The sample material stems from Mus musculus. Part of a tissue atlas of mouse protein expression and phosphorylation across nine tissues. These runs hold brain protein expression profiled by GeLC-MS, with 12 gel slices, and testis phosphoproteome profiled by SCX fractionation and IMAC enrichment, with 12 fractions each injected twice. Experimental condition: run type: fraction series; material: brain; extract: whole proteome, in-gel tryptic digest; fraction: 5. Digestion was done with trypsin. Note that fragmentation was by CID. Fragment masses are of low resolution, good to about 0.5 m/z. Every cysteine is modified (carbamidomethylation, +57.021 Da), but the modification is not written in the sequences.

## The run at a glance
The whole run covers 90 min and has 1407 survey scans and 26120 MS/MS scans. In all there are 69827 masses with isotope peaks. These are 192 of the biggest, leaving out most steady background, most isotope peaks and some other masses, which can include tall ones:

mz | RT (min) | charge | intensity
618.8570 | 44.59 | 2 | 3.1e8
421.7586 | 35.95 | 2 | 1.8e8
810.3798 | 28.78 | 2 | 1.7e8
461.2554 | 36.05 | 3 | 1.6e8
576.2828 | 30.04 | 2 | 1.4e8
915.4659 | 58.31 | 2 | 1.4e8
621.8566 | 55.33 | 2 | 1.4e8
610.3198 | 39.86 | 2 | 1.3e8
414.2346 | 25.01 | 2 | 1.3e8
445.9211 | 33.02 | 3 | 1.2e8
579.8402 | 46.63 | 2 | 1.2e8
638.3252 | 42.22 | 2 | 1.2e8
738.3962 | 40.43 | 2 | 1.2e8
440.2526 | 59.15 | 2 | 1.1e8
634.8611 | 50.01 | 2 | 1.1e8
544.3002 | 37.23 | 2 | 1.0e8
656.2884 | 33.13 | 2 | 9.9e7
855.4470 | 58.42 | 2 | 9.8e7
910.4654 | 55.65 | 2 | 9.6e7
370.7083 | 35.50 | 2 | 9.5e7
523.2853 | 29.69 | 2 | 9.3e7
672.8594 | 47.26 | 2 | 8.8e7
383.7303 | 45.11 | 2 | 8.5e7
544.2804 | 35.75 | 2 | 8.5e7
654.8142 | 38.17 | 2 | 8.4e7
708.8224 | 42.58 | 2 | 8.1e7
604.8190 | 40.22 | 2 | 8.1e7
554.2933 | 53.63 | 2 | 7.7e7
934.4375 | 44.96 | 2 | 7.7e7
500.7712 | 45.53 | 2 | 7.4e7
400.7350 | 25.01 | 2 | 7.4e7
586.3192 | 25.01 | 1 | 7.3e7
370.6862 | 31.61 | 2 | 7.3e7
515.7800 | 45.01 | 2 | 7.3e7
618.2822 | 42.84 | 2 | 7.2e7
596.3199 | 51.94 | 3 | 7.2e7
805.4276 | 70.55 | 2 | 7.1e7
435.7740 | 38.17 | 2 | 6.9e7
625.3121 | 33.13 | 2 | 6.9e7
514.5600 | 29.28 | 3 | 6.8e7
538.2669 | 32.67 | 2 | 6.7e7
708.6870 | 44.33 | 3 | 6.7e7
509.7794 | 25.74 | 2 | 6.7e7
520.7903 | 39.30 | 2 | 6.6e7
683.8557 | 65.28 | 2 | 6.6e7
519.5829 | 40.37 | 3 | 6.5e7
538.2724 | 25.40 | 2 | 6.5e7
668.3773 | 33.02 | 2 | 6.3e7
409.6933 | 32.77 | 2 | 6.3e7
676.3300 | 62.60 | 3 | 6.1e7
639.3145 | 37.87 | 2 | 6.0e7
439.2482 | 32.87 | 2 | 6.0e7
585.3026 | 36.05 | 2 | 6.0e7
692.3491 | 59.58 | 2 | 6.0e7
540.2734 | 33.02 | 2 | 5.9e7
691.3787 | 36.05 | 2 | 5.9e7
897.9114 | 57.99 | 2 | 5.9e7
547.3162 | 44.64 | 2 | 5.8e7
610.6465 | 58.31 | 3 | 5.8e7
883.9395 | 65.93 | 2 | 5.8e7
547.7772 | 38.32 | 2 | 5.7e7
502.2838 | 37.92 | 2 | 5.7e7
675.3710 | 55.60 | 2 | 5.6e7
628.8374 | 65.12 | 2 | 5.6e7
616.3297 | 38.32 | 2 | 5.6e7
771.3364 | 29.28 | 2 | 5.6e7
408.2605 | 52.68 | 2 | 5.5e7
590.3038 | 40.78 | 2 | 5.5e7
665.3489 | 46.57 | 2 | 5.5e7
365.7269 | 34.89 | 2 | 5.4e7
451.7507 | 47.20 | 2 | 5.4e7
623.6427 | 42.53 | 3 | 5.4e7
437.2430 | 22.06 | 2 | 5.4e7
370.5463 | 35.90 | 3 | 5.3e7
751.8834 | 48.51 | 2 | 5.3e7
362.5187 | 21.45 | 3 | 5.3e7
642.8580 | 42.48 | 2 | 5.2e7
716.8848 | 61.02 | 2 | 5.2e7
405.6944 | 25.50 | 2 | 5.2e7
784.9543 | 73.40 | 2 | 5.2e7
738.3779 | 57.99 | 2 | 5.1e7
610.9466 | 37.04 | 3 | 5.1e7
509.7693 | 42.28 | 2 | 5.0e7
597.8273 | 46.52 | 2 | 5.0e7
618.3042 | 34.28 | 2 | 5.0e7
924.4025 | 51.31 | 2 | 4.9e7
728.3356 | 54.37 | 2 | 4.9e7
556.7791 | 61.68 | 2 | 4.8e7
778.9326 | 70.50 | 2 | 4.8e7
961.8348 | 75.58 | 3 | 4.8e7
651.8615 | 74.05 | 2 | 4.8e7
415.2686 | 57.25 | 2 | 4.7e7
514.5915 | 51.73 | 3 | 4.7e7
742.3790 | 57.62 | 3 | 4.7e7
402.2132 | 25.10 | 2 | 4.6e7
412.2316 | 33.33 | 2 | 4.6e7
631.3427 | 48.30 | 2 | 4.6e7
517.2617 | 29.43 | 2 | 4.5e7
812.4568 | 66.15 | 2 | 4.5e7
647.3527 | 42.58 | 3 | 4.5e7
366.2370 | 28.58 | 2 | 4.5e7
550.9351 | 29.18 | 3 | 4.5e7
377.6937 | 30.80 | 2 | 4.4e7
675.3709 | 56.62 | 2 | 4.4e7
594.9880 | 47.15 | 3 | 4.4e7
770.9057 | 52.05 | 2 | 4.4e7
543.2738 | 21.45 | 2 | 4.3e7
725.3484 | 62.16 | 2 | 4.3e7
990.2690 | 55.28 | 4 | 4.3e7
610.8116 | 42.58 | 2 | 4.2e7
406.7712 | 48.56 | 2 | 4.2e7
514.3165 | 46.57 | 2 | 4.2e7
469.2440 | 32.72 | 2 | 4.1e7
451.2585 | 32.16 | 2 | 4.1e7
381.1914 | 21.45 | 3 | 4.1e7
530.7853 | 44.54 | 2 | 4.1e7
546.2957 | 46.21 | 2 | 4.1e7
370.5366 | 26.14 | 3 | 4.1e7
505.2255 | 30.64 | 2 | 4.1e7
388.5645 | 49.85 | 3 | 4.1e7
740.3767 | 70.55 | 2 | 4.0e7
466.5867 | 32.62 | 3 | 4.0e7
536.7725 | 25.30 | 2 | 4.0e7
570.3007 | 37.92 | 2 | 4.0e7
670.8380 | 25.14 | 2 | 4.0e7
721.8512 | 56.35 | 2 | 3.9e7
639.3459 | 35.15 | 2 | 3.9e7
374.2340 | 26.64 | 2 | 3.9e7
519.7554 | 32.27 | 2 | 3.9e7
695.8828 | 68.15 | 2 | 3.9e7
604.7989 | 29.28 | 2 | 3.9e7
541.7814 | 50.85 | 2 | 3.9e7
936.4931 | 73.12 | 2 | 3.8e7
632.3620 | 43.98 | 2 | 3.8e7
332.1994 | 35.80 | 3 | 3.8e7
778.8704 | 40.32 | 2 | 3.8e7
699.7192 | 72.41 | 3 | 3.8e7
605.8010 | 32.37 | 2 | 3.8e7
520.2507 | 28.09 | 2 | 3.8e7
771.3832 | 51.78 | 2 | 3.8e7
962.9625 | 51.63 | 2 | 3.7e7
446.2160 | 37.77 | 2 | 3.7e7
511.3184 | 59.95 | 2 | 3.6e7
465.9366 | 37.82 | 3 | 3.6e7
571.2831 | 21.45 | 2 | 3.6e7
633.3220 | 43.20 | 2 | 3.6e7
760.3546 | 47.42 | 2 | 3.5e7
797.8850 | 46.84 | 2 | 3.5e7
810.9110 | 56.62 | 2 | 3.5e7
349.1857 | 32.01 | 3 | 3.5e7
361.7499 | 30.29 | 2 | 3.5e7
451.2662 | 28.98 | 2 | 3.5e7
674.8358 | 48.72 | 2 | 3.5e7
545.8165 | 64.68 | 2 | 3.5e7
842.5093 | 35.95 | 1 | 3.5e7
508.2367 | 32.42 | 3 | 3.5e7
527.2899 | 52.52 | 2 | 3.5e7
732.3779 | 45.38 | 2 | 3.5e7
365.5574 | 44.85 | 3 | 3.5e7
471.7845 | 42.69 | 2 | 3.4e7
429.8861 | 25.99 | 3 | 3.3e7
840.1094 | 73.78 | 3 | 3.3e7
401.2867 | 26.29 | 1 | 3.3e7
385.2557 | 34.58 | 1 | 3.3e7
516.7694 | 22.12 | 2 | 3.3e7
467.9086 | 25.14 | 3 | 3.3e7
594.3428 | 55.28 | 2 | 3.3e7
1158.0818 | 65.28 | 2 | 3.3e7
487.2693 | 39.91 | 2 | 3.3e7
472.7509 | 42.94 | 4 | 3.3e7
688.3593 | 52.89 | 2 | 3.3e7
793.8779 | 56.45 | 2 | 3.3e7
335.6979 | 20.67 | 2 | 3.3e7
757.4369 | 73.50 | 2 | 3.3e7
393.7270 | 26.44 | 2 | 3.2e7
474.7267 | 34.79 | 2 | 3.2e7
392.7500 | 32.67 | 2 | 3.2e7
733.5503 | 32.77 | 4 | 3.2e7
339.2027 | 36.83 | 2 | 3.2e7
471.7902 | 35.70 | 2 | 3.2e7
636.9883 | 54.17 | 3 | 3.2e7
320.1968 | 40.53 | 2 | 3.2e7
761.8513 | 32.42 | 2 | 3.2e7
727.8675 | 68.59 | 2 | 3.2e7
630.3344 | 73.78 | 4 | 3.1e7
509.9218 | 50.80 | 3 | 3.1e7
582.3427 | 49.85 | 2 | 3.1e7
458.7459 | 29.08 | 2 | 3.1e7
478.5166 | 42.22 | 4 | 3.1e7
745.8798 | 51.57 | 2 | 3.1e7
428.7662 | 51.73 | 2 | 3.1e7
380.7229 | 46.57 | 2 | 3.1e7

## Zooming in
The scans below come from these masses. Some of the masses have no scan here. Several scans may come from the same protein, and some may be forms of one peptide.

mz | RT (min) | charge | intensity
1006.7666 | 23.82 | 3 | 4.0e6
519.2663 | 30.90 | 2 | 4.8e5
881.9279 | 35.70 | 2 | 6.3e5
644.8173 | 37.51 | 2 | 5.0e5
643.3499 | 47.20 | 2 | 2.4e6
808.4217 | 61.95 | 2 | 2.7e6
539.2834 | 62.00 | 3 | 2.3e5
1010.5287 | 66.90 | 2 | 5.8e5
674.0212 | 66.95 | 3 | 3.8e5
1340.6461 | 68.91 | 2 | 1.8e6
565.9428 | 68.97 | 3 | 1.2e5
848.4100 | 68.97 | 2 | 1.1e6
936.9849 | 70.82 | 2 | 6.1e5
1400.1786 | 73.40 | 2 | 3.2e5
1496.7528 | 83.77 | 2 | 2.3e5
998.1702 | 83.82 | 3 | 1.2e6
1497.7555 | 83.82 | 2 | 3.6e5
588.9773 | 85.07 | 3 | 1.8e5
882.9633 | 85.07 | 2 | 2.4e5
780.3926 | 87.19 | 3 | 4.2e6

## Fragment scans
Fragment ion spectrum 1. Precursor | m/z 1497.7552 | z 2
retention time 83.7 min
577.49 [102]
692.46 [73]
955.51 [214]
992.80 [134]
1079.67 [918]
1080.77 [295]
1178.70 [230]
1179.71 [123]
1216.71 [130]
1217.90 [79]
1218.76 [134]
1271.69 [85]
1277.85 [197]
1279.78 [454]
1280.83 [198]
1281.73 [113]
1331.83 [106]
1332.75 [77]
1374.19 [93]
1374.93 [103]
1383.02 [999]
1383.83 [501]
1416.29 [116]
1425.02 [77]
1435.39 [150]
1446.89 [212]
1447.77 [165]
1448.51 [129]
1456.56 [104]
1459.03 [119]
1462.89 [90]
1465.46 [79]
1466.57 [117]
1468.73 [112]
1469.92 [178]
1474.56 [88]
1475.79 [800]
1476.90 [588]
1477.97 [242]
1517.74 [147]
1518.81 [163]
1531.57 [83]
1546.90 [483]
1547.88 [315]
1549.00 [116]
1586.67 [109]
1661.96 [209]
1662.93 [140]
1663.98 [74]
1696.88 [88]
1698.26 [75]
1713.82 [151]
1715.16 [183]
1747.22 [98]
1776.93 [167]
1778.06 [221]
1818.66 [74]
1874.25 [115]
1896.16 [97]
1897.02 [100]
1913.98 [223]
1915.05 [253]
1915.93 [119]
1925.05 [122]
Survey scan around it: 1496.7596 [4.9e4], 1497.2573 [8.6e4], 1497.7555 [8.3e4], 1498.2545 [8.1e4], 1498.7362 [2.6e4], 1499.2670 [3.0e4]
Proposed peptides:
* LDPLGISCVNFDDAPVTVSSNVDLAVFK picked at isotope +2 (prob. 90%)
Source protein: Isoform 4 of 2-oxoglutarate dehydrogenase complex component E1 (Ogdh, Q60597-4)
Peak annotations:
| m/z | ion |
|---|---|
| 1383.02 | y26^2 |
| 1079.67 | y10 |
| 1475.79 | y14 |
| 1476.90 | y14 iso1 |
| 1546.90 | y15 |
| 1279.78 | y12 |
| 1547.88 | y15 iso1 |
| 1080.77 | y10 iso1 |
| 1915.05 | b18 iso1 |
| 1178.70 | y11 |
| 1913.98 | b18 |
| 1778.06 | y17 iso1 |
| 955.51 | b9 |
| 1661.96 | y16 |
| 1280.83 | y12 iso1 |
| 1277.85 | y24^2 |
| 1776.93 | y17 |
| 1518.81 | b14 iso1 |
| 1713.82 | b16 |
| 1517.74 | b14 |
| 1662.93 | y16 iso1 |
| 1216.71 | b11 |
| 1179.71 | y11 iso1 |
| 1331.83 | b12 |
| 577.49 | y5 |
| 1696.88 | b16-NH3 |
| 1217.90 | b11 iso1 |
| 1332.75 | b12 iso1 |
| 692.46 | y6 |

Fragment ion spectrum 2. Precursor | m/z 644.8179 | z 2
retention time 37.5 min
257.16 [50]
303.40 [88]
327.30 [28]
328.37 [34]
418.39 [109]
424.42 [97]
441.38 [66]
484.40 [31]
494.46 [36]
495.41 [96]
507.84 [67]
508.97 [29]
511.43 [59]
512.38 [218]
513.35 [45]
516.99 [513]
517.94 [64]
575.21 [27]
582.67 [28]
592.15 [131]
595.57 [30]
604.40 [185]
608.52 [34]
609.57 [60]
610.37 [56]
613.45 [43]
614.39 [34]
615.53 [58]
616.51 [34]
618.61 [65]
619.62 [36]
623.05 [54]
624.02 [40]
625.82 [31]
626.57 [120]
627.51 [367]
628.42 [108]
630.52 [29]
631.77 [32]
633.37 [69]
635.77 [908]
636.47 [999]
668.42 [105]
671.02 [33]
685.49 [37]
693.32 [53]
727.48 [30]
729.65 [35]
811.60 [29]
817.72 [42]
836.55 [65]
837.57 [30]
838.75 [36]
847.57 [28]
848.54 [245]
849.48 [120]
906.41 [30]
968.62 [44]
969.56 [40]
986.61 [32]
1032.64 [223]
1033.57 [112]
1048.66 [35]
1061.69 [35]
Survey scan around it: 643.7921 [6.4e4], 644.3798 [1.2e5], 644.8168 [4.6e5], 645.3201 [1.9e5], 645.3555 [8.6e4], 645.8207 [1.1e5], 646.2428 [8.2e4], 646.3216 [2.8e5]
Proposed peptides:
* QQPSPFSVDQR (prob. 98%)
Source protein: Neuroligin-1 (Nlgn1, Q99K10)
Peak annotations:
| m/z | ion |
|---|---|
| 635.77 | prec-H2O^2 |
| 516.99 | y9^2 |
| 848.54 | y7 |
| 1032.64 | y9 |
| 604.40 | y5 |
| 849.48 | y7 iso1 |
| 1033.57 | y9 iso1 |
| 418.39 | y3 |
| 668.42 | b6-NH3 |
| 424.42 | b4-NH3 |
| 303.40 | y2 |
| 441.38 | b4 |
| 257.16 | b2 |
| 968.62 | b9-H2O |
| 685.49 | b6 |
| 986.61 | b9 |

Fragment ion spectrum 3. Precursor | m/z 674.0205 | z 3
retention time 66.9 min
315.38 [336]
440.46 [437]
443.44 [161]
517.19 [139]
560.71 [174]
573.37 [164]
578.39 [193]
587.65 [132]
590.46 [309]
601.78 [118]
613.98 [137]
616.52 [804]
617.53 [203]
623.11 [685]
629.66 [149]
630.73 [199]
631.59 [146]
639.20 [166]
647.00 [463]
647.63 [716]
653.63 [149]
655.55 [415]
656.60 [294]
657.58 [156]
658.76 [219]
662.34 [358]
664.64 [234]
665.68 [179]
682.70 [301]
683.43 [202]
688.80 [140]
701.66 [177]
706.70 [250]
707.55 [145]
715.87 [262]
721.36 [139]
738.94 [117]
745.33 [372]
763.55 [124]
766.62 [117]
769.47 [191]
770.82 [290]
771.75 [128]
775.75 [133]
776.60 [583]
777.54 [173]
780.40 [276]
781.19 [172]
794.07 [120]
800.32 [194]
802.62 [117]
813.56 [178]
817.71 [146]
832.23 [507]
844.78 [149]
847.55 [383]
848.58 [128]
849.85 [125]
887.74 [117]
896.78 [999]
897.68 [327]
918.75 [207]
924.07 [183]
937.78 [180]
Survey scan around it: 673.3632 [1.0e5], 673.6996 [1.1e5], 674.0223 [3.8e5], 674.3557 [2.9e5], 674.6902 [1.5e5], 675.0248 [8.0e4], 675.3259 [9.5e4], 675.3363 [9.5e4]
Proposed peptides:
* AIAQSGTALSSWAVSFQPAK (prob. 99%)
Source protein: Neuroligin-1 (Nlgn1, Q99K10)
Peak annotations:
| m/z | ion |
|---|---|
| 623.11 | b13^2 |
| 776.60 | y7 |
| 847.55 | y8 |
| 315.38 | y3 |
| 590.46 | y5 |
| 918.75 | y18^2 |
| 683.43 | b8-NH3 |
| 937.78 | b19^2 |
| 813.56 | b9 |
| 777.54 | y7 iso1 |
| 443.44 | y4 |
| 775.75 | y15^2 |
| 587.65 | b12^2 |
| 848.58 | y8 iso1 |

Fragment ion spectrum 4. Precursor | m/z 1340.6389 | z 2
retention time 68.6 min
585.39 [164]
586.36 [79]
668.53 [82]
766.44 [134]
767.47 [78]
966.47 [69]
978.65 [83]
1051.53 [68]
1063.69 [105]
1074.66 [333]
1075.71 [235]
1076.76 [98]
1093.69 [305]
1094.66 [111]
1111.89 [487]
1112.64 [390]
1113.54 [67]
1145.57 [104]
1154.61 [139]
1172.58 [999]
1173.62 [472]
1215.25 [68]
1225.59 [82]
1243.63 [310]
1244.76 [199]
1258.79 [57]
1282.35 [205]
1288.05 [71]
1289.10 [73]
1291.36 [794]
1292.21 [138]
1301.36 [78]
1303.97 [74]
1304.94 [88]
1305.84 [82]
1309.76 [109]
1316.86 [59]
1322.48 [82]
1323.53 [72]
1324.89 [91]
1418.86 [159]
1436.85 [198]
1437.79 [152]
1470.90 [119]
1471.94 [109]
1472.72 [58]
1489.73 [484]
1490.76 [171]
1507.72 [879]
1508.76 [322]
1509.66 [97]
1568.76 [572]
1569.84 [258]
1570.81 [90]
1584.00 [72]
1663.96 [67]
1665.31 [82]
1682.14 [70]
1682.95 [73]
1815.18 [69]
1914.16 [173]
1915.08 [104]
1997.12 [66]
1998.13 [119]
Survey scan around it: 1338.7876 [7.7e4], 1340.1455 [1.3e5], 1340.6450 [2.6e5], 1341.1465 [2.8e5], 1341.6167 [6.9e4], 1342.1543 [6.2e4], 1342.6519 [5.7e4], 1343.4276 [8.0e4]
Proposed peptides:
* NDFMGAM[Oxidation]SFGVSELLKAPVDGWYK picked at isotope +2 (prob. 25%)
* NDFM[Oxidation]GAMSFGVSELLKAPVDGWYK picked at isotope +2 (prob. 25%)
Source protein: Protein kinase C gamma type (Prkcg, P63318), if the peptide is right
Peak annotations, assuming the first:
| m/z | ion |
|---|---|
| 1074.66 | b10 |
| 1243.63 | b12-NH3 |
| 1075.71 | b10 iso1 |
| 1244.76 | b12-NH3 iso1 |
| 1418.86 | y12 |
| 766.44 | b7-NH3 |
| 1063.69 | y9 |
| 1145.57 | a11 |
| 668.53 | y5 |
| 1225.59 | y22^2 |
| 1815.18 | b17 |

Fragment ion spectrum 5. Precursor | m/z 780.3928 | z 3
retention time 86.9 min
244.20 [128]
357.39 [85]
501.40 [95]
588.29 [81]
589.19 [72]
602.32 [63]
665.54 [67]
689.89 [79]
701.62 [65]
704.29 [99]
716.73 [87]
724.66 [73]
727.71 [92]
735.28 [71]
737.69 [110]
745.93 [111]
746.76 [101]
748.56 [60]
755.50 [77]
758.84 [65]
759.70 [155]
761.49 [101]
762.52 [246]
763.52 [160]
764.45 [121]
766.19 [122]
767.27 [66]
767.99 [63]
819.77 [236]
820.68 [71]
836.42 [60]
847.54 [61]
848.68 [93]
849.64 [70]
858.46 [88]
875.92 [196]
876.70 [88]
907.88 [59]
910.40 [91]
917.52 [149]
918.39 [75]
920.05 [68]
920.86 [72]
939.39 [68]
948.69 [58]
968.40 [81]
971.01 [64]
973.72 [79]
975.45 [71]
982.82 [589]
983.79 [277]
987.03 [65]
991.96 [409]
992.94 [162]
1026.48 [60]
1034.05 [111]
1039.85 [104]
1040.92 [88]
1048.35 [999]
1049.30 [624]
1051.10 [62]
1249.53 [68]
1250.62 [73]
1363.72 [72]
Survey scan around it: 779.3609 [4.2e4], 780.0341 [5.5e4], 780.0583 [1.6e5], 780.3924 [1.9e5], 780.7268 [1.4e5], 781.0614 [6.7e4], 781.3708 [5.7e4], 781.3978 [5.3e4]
Proposed peptides:
* VAMQDATAQMAMLQFISSGLPK picked at isotope +1 (prob. 50%)
* VAMQDATAQ[Deamidated]MAMLQFISSGLPK (prob. 15%)
* VAMQ[Deamidated]DATAQMAMLQFISSGLPK (prob. 15%)
Source protein: Aconitate hydratase, mitochondrial (Aco2, Q99KI0)
Peak annotations, assuming the first:
| m/z | ion |
|---|---|
| 1048.35 | b20^2 |
| 982.82 | b19-H2O^2 |
| 991.96 | b19^2 |
| 819.77 | b15^2 |
| 875.92 | b16^2 |
| 244.20 | y2 |
| 745.93 | b14^2 |
| 501.40 | y5 |
| 848.68 | y8 |
| 910.40 | b17-H2O^2 |
| 357.39 | y3 |
| 588.29 | y6 |
| 1249.53 | b12 |
| 701.62 | y7 |

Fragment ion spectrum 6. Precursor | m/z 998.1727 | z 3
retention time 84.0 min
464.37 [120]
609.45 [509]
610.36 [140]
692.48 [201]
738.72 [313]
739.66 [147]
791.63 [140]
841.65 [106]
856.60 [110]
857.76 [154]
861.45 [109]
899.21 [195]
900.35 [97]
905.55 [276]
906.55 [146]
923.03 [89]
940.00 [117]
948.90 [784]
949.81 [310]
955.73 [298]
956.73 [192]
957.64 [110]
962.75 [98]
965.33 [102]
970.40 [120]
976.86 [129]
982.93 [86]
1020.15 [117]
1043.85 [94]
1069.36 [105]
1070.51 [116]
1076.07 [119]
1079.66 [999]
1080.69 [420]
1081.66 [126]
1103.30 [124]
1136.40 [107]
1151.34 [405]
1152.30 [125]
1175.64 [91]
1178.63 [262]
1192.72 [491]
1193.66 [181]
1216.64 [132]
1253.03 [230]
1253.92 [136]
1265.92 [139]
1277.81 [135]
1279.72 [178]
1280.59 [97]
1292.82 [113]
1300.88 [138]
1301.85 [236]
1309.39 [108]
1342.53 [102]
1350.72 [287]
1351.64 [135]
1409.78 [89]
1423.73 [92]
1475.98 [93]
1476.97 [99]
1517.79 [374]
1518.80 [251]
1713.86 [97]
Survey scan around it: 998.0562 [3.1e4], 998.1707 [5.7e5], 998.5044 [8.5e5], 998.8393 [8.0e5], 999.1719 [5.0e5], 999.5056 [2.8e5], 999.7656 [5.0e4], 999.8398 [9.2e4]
Proposed peptides:
* LDPLGISCVNFDDAPVTVSSNVDLAVFK (prob. 99%)
Source protein: Isoform 4 of 2-oxoglutarate dehydrogenase complex component E1 (Ogdh, Q60597-4)
Peak annotations:
| m/z | ion |
|---|---|
| 1079.66 | y10 |
| 609.45 | b6 |
| 1192.72 | y22^2 |
| 1080.69 | y10 iso1 |
| 1151.34 | b22^2 |
| 1517.79 | b14 |
| 738.72 | y14^2 |
| 905.55 | y8 |
| 1178.63 | y11 |
| 1518.80 | b14 iso1 |
| 692.48 | y6 |
| 899.21 | b17-H2O^2 |
| 1279.72 | y12 |
| 857.76 | b16^2 |
| 906.55 | y8 iso1 |
| 610.36 | b6 iso1 |
| 791.63 | y7 |
| 1300.88 | b25^2 |
| 1277.81 | y24^2 |
| 1216.64 | b11 |
| 464.37 | y4 |
| 856.60 | b8 |
| 1069.36 | y20^2 |
| 1476.97 | y14 iso1 |
| 962.75 | y18^2 |
| 1280.59 | y12 iso1 |
| 1713.86 | b16 |
| 1475.98 | y14 |
| 1423.73 | b27^2 |

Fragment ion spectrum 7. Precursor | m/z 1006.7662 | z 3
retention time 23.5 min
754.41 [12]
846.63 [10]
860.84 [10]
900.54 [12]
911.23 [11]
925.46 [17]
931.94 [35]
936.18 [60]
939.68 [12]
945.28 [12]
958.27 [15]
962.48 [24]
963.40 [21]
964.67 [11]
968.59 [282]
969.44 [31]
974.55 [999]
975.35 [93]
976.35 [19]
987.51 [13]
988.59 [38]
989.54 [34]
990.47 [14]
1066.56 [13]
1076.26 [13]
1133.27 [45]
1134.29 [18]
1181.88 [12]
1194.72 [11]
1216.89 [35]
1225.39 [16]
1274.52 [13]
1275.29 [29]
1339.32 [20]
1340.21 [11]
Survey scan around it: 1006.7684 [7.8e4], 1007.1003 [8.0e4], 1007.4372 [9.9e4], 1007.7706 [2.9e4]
Proposed peptides: unidentified

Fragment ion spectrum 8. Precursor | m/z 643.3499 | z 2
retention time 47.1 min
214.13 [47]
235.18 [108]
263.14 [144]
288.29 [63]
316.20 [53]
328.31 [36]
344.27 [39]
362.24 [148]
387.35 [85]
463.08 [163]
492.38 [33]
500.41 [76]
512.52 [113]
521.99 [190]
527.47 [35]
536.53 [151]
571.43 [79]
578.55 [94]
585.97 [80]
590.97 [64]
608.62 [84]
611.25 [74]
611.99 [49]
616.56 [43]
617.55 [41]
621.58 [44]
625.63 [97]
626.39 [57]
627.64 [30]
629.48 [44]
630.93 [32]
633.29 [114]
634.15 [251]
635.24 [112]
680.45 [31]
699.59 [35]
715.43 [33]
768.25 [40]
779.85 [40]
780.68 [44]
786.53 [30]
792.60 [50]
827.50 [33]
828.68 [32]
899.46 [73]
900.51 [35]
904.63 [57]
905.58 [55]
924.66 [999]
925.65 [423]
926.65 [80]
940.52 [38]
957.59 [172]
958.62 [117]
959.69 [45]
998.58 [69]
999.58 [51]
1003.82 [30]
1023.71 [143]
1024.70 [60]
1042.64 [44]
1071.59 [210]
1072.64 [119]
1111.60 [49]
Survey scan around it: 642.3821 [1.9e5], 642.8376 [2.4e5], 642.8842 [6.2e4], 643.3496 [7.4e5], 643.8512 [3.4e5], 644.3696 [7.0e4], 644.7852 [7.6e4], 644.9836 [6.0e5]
Proposed peptides: unknown

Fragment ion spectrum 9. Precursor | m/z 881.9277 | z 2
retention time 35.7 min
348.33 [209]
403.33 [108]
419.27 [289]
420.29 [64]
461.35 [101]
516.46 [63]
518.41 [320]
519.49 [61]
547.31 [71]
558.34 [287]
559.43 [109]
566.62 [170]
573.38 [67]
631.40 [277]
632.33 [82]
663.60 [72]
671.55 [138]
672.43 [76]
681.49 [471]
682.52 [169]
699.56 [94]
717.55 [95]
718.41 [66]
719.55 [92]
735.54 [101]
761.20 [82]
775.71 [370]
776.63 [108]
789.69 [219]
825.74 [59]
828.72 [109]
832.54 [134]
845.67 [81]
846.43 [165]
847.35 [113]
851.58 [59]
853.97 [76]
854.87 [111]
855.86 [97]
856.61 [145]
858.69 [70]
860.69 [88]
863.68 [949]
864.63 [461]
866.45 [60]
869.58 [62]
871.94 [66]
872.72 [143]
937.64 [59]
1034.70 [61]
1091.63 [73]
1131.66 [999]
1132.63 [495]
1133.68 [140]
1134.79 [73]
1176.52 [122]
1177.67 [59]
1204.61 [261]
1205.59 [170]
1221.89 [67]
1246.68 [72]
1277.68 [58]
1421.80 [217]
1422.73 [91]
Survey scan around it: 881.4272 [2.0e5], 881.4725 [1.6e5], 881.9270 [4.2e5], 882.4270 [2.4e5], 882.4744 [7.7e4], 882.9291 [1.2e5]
Proposed peptides:
* NAGVGSTTNELTADSTPK (prob. 90%)
Source protein: NEDD4-binding protein 1 (N4bp1, Q6A037)
Peak annotations:
| m/z | ion |
|---|---|
| 789.69 | y16^2 |
| 1421.80 | y14 |
| 671.55 | b8-NH3 |
| 832.54 | y8 |
| 1176.52 | y11 |
| 719.55 | y7 |
| 1422.73 | y14 iso1 |
| 761.20 | y15^2 |
| 672.43 | b8-NH3 iso1 |
| 547.31 | y5 |
| 1177.67 | y11 iso1 |
| 1277.68 | y12 |

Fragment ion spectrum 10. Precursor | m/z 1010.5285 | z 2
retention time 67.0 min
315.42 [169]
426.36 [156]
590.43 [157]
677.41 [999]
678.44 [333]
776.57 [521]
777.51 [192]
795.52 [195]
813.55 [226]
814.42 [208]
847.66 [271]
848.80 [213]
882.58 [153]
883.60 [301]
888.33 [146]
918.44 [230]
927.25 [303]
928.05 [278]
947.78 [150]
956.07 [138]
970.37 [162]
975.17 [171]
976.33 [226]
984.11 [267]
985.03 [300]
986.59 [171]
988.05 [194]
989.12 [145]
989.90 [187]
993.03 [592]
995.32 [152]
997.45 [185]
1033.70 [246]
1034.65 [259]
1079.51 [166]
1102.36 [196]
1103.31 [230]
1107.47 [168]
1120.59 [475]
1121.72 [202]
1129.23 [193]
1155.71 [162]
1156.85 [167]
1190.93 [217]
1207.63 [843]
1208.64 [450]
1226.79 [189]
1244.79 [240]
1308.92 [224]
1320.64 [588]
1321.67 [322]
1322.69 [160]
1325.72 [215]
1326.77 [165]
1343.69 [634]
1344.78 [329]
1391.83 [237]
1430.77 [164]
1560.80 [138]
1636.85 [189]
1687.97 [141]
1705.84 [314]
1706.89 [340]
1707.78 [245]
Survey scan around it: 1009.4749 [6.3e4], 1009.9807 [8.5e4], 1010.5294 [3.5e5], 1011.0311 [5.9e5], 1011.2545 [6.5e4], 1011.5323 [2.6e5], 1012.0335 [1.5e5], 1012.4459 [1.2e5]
The same neutral mass as scan 3, in a different charge state and at about the same time. Shared peaks include that scan's b9, y3, y5, y7, y8 and y18^2.
Proposed peptides:
* AIAQSGTALSSWAVSFQPAK (prob. 99%)
Source protein: Neuroligin-1 (Nlgn1, Q99K10)
Peak annotations:
| m/z | ion |
|---|---|
| 677.41 | y6 |
| 1207.63 | y11 |
| 1343.69 | b14 |
| 1320.64 | y12 |
| 776.57 | y7 |
| 1120.59 | y10 |
| 1208.64 | y11 iso1 |
| 1706.89 | b17 iso1 |
| 678.44 | y6 iso1 |
| 1344.78 | b14 iso1 |
| 1321.67 | y12 iso1 |
| 1705.84 | b17 |
| 847.66 | y8 |
| 1033.70 | y9 |
| 1244.79 | b13 |
| 1391.83 | y13 |
| 918.44 | y18^2 |
| 813.55 | b9 |
| 1325.72 | b14-H2O |
| 1121.72 | y10 iso1 |
| 795.52 | b9-H2O |
| 777.51 | y7 iso1 |
| 1636.85 | y16 |
| 1226.79 | b13-H2O |
| 975.17 | y19^2 |
| 315.42 | y3 |
| 1326.77 | b14-H2O iso1 |
| 1430.77 | b15 |
| 1155.71 | b12-H2O |
| 590.43 | y5 |
| 426.36 | y4-NH3 |
| 882.58 | b10-H2O |
| 1687.97 | b17-H2O |
| 1560.80 | b16-NH3 |

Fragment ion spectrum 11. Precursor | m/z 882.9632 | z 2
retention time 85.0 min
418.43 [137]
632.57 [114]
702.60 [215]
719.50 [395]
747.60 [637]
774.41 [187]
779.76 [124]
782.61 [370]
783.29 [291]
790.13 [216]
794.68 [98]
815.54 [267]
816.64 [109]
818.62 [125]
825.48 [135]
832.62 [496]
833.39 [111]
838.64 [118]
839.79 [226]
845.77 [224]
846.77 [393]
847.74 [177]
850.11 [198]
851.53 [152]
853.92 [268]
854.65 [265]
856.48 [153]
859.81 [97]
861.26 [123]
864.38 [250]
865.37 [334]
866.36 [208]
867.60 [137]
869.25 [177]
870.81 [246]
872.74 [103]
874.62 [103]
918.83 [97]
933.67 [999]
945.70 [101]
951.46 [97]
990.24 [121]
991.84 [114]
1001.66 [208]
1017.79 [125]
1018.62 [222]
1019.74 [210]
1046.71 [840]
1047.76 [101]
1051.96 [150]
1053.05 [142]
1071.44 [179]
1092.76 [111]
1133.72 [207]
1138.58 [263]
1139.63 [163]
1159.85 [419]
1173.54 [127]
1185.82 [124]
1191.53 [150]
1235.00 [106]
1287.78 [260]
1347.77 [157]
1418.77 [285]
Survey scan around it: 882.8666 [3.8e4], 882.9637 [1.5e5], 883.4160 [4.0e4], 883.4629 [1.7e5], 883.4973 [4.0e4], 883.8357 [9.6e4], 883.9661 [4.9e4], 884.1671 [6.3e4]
Proposed peptides:
* AENYQLLWDTIASLK (prob. 99%)
Source protein: Discs large MAGUK scaffold protein 2 (Dlg2, D3YUZ8)
Peak annotations:
| m/z | ion |
|---|---|
| 933.67 | y8 |
| 1046.71 | y9 |
| 747.60 | y7 |
| 832.62 | b7 |
| 1159.85 | y10 |
| 719.50 | b6 |
| 783.29 | y13^2 |
| 1418.77 | b12 |
| 815.54 | b7-NH3 |
| 1287.78 | y11 |
| 1018.62 | b8 |
| 1001.66 | b8-NH3 |
| 1133.72 | b9 |
| 1347.77 | b11 |
| 418.43 | y4 |
| 632.57 | y6 |
| 816.64 | b7-NH3 iso1 |
| 1047.76 | y9 iso1 |

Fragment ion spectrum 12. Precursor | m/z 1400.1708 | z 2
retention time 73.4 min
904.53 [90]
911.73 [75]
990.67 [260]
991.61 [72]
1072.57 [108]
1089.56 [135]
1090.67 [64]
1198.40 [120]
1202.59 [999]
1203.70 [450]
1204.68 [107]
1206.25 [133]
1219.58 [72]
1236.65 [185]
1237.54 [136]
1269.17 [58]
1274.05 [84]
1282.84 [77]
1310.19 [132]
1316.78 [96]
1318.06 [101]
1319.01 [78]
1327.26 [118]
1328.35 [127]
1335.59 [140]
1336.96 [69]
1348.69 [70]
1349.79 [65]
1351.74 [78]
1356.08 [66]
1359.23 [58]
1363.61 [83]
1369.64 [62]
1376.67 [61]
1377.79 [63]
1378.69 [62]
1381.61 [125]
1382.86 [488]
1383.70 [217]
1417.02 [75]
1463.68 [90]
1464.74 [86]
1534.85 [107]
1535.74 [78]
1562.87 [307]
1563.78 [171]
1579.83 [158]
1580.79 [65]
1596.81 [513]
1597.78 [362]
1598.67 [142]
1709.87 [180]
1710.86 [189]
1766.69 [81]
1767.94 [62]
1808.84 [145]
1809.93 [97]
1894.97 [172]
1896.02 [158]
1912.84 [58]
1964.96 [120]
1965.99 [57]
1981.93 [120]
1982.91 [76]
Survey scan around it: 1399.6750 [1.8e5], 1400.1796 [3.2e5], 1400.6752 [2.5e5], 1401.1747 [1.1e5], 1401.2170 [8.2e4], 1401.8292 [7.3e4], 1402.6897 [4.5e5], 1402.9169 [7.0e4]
Proposed peptides:
* SGPFGQIFRPDN[Deamidated]FVFGQSGAGNNWAK (prob. 35%)
* SGPFGQIFRPDNFVFGQSGAGNNWAK picked at isotope +1 (prob. 25%)
* SGPFGQ[Deamidated]IFRPDNFVFGQSGAGNNWAK (prob. 15%)
Source protein: Tubulin beta-5 chain (Tubb5, P99024) (or a close relative), if the peptide is right
Peak annotations, assuming the first:
| m/z | ion |
|---|---|
| 1202.59 | b11 |
| 1203.70 | b11 iso1 |
| 1597.78 | y15 |
| 990.67 | b9 |
| 1236.65 | y12 |
| 1579.83 | y15-H2O |
| 1598.67 | y15 iso1 |
| 1335.59 | y13 |
| 1237.54 | y12 iso1 |
| 1089.56 | y11 |
| 1206.25 | y22^2 |
| 1328.35 | y24^2 |
| 1964.96 | b18-H2O |
| 1327.26 | b25^2 |
| 1072.57 | y11-NH3 |
| 904.53 | y9 |
| 991.61 | b9 iso1 |
| 1219.58 | y12-NH3 |
| 1090.67 | y11 iso1 |

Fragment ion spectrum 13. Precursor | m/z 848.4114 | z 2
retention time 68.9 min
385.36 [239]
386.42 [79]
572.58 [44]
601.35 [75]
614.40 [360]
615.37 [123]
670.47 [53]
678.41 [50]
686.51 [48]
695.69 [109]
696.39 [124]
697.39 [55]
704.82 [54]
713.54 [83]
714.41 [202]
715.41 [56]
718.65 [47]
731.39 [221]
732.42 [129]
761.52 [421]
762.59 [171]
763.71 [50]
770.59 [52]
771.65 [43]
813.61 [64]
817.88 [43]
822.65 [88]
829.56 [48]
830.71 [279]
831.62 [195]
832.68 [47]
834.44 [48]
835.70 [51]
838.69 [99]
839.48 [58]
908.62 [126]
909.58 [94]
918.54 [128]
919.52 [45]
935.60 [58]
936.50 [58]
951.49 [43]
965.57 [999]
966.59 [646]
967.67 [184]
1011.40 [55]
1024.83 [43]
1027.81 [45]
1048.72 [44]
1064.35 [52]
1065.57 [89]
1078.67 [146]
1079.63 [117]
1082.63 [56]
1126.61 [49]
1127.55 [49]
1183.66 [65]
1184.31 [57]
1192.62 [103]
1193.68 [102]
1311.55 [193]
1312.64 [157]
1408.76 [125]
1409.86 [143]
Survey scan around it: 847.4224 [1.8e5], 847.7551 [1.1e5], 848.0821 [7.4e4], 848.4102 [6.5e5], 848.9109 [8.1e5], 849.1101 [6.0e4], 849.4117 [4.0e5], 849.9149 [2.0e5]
Proposed peptides:
* WTSENIGFFGGDPLR (prob. 99%)
Source protein: Neuroligin-1 (Nlgn1, Q99K10)
Peak annotations:
| m/z | ion |
|---|---|
| 965.57 | y9 |
| 966.59 | y9 iso1 |
| 761.52 | y7 |
| 614.40 | y6 |
| 385.36 | y3 |
| 731.39 | b6 |
| 714.41 | b6-NH3 |
| 1311.55 | b12 |
| 762.59 | y7 iso1 |
| 1312.64 | b12 iso1 |
| 1078.67 | y10 |
| 732.42 | b6 iso1 |
| 918.54 | b8-NH3 |
| 908.62 | y8 |
| 1408.76 | y13 |
| 615.37 | y6 iso1 |
| 1079.63 | y10 iso1 |
| 1192.62 | y11 |
| 909.58 | y8 iso1 |
| 1065.57 | b9-NH3 |
| 713.54 | b6-H2O |
| 386.42 | y3 iso1 |
| 601.35 | b5-NH3 |
| 935.60 | b8 |
| 715.41 | b6-NH3 iso1 |
| 1082.63 | b9 |
| 919.52 | b8-NH3 iso1 |

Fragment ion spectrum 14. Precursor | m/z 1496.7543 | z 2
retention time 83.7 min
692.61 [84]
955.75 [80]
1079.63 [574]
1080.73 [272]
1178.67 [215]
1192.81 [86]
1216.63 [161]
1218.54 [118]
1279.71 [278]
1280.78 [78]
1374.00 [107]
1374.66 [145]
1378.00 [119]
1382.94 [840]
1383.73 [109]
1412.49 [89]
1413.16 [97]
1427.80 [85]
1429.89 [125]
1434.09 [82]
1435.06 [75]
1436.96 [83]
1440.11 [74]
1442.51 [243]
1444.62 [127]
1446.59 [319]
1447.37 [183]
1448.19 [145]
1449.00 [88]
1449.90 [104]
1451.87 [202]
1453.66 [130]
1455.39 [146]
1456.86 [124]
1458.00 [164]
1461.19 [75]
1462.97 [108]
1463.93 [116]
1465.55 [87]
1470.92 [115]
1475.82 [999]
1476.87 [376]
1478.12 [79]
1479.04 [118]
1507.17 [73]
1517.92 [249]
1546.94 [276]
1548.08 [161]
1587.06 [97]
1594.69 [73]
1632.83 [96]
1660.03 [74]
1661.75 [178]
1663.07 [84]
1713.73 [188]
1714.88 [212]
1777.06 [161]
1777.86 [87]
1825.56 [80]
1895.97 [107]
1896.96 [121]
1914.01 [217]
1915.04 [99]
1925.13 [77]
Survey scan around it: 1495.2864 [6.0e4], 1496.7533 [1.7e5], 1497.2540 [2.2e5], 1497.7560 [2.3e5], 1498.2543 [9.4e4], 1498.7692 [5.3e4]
The same neutral mass as scan 6, in a different charge state and at about the same time. The peaks in common include scan 6's b14, b16, y6, y10, y11, y12, y14 and y22^2.
Proposed peptides:
* LDPLGISCVNFDDAPVTVSSNVDLAVFK (prob. 90%)
Source protein: Isoform 4 of 2-oxoglutarate dehydrogenase complex component E1 (Ogdh, Q60597-4)
Peak annotations:
| m/z | ion |
|---|---|
| 1475.82 | y14 |
| 1382.94 | y26^2 |
| 1079.63 | y10 |
| 1476.87 | y14 iso1 |
| 1446.59 | b13 |
| 1279.71 | y12 |
| 1546.94 | y15 |
| 1080.73 | y10 iso1 |
| 1517.92 | b14 |
| 1914.01 | b18 |
| 1178.67 | y11 |
| 1714.88 | b16 iso1 |
| 1713.73 | b16 |
| 1661.75 | y16 |
| 1548.08 | y15 iso1 |
| 1216.63 | b11 |
| 1777.06 | y17 |
| 1895.97 | b18-H2O |
| 1915.04 | b18 iso1 |
| 1777.86 | y17 iso1 |
| 1192.81 | y22^2 |
| 692.61 | y6 |
| 955.75 | b9 |
| 1280.78 | y12 iso1 |
| 1440.11 | y27^2 |

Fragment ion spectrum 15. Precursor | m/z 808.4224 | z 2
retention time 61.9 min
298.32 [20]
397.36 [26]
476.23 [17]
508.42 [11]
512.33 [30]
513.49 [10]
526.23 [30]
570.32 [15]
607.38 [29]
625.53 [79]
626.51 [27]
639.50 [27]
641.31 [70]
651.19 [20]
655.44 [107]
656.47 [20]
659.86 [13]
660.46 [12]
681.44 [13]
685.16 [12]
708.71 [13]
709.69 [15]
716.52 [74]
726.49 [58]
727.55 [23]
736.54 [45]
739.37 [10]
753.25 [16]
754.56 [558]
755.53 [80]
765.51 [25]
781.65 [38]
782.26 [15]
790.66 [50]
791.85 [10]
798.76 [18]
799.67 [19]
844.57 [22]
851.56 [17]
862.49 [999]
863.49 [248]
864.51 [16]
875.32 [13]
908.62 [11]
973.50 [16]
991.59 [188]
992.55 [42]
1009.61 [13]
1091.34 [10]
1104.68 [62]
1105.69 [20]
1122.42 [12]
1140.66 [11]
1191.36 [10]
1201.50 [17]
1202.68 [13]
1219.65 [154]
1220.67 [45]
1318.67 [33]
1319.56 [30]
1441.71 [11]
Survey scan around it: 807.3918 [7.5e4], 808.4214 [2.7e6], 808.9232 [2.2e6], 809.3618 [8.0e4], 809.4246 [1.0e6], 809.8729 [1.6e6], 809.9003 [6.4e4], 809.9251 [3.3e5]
Proposed peptides:
* AILVDLEPGTMDSVR (prob. 99%)
Source protein: Tubulin beta-5 chain (Tubb5, P99024) (or a close relative)
Peak annotations:
| m/z | ion |
|---|---|
| 862.49 | y8 |
| 754.56 | b7 |
| 863.49 | y8 iso1 |
| 991.59 | y9 or b10-H2O |
| 1219.65 | y11 |
| 755.53 | b7 iso1 |
| 625.53 | b6 |
| 716.52 | y13^2 |
| 1104.68 | y10 |
| 726.49 | a7 |
| 736.54 | b7-H2O |
| 1220.67 | y11 iso1 |
| 1318.67 | y12 |
| 512.33 | b5 |
| 1319.56 | y12 iso1 |
| 607.38 | y5 |
| 626.51 | b6 iso1 |
| 397.36 | b4 |
| 765.51 | y7 |
| 844.57 | y8-H2O |
| 298.32 | b3 |
| 1105.69 | y10 iso1 |
| 851.56 | b8 |
| 1009.61 | b10 |
| 1140.66 | b11 |
| 908.62 | b9 |
| 513.49 | b5 iso1 |

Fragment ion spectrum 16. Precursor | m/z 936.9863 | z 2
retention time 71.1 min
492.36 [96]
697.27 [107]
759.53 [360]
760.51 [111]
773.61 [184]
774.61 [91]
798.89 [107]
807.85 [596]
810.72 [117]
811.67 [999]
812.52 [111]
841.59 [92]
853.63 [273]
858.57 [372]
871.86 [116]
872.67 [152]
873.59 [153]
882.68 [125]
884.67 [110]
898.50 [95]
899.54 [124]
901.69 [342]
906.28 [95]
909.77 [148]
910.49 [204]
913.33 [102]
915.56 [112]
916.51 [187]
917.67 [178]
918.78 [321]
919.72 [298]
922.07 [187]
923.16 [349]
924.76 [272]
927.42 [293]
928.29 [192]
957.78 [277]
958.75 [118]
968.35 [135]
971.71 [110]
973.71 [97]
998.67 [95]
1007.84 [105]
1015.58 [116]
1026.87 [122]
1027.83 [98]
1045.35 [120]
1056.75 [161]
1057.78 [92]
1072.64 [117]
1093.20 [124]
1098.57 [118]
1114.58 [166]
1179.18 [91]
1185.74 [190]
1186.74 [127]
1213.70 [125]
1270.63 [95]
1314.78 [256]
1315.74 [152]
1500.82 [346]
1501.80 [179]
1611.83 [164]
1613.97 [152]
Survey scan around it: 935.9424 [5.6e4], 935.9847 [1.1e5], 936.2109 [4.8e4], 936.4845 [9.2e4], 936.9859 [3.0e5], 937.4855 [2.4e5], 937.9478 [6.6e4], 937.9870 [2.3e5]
Proposed peptides:
* MQIN[Deamidated]AEEVVVGDLVEVK (prob. 95%)
Source protein: Sodium/potassium-transporting ATPase subunit alpha-2 (Atp1a2, Q6PIE5)
Peak annotations:
| m/z | ion |
|---|---|
| 807.85 | y15^2 |
| 858.57 | y8 |
| 759.53 | y7 |
| 1500.82 | y14 |
| 1314.78 | y12 |
| 1185.74 | y11 |
| 916.51 | b8 |
| 1501.80 | y14 iso1 |
| 1114.58 | b10 |
| 1056.75 | y10 |
| 1613.97 | y15 |
| 1315.74 | y12 iso1 |
| 1186.74 | y11 iso1 |
| 899.54 | b8-NH3 |
| 1015.58 | b9 |
| 760.51 | y7 iso1 |
| 898.50 | b8-H2O |
| 1057.78 | y10 iso1 |

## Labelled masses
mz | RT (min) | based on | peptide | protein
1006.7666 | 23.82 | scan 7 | not assigned | -
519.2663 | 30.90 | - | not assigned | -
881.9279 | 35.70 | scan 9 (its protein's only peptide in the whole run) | NAGVGSTTNELTADSTPK | N4bp1 (rests on one peptide)
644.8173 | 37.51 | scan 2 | QQPSPFSVDQR | Nlgn1
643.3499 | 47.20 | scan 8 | not assigned | -
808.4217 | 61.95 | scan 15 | AILVDLEPGTMDSVR | Tubb5 (or a close relative)
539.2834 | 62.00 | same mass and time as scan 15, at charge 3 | AILVDLEPGTMDSVR | Tubb5 (or a close relative)
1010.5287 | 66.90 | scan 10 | AIAQSGTALSSWAVSFQPAK | Nlgn1
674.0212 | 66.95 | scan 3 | AIAQSGTALSSWAVSFQPAK | Nlgn1
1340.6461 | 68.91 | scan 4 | NDFMGAM[Oxidation]SFGVSELLKAPVDGWYK picked at isotope +2 (only a guess) | Prkcg, if the peptide is right
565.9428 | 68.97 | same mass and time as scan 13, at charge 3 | WTSENIGFFGGDPLR | Nlgn1
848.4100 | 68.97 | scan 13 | WTSENIGFFGGDPLR | Nlgn1
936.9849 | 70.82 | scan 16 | MQIN[Deamidated]AEEVVVGDLVEVK | Atp1a2
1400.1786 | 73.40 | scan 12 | SGPFGQIFRPDN[Deamidated]FVFGQSGAGNNWAK (only a guess) | Tubb5 (or a close relative), if the peptide is right
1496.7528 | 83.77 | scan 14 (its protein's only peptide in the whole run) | LDPLGISCVNFDDAPVTVSSNVDLAVFK | Ogdh (rests on one peptide)
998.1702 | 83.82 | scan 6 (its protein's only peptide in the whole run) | LDPLGISCVNFDDAPVTVSSNVDLAVFK | Ogdh (rests on one peptide)
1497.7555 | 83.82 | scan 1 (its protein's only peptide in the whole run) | LDPLGISCVNFDDAPVTVSSNVDLAVFK picked at isotope +2 | Ogdh (rests on one peptide)
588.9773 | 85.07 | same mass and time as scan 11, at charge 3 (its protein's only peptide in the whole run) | AENYQLLWDTIASLK | Dlg2 (rests on one peptide)
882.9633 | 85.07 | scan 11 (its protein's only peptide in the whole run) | AENYQLLWDTIASLK | Dlg2 (rests on one peptide)
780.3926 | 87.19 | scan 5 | VAMQDATAQMAMLQFISSGLPK picked at isotope +1 (modification uncertain) | Aco2

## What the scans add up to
- Scans 2, 3, 10 and 13: 3 peptides of Neuroligin-1 (Nlgn1, Q99K10). These scans cover residues 260-274, 312-331 and 680-690 of its 843 residues.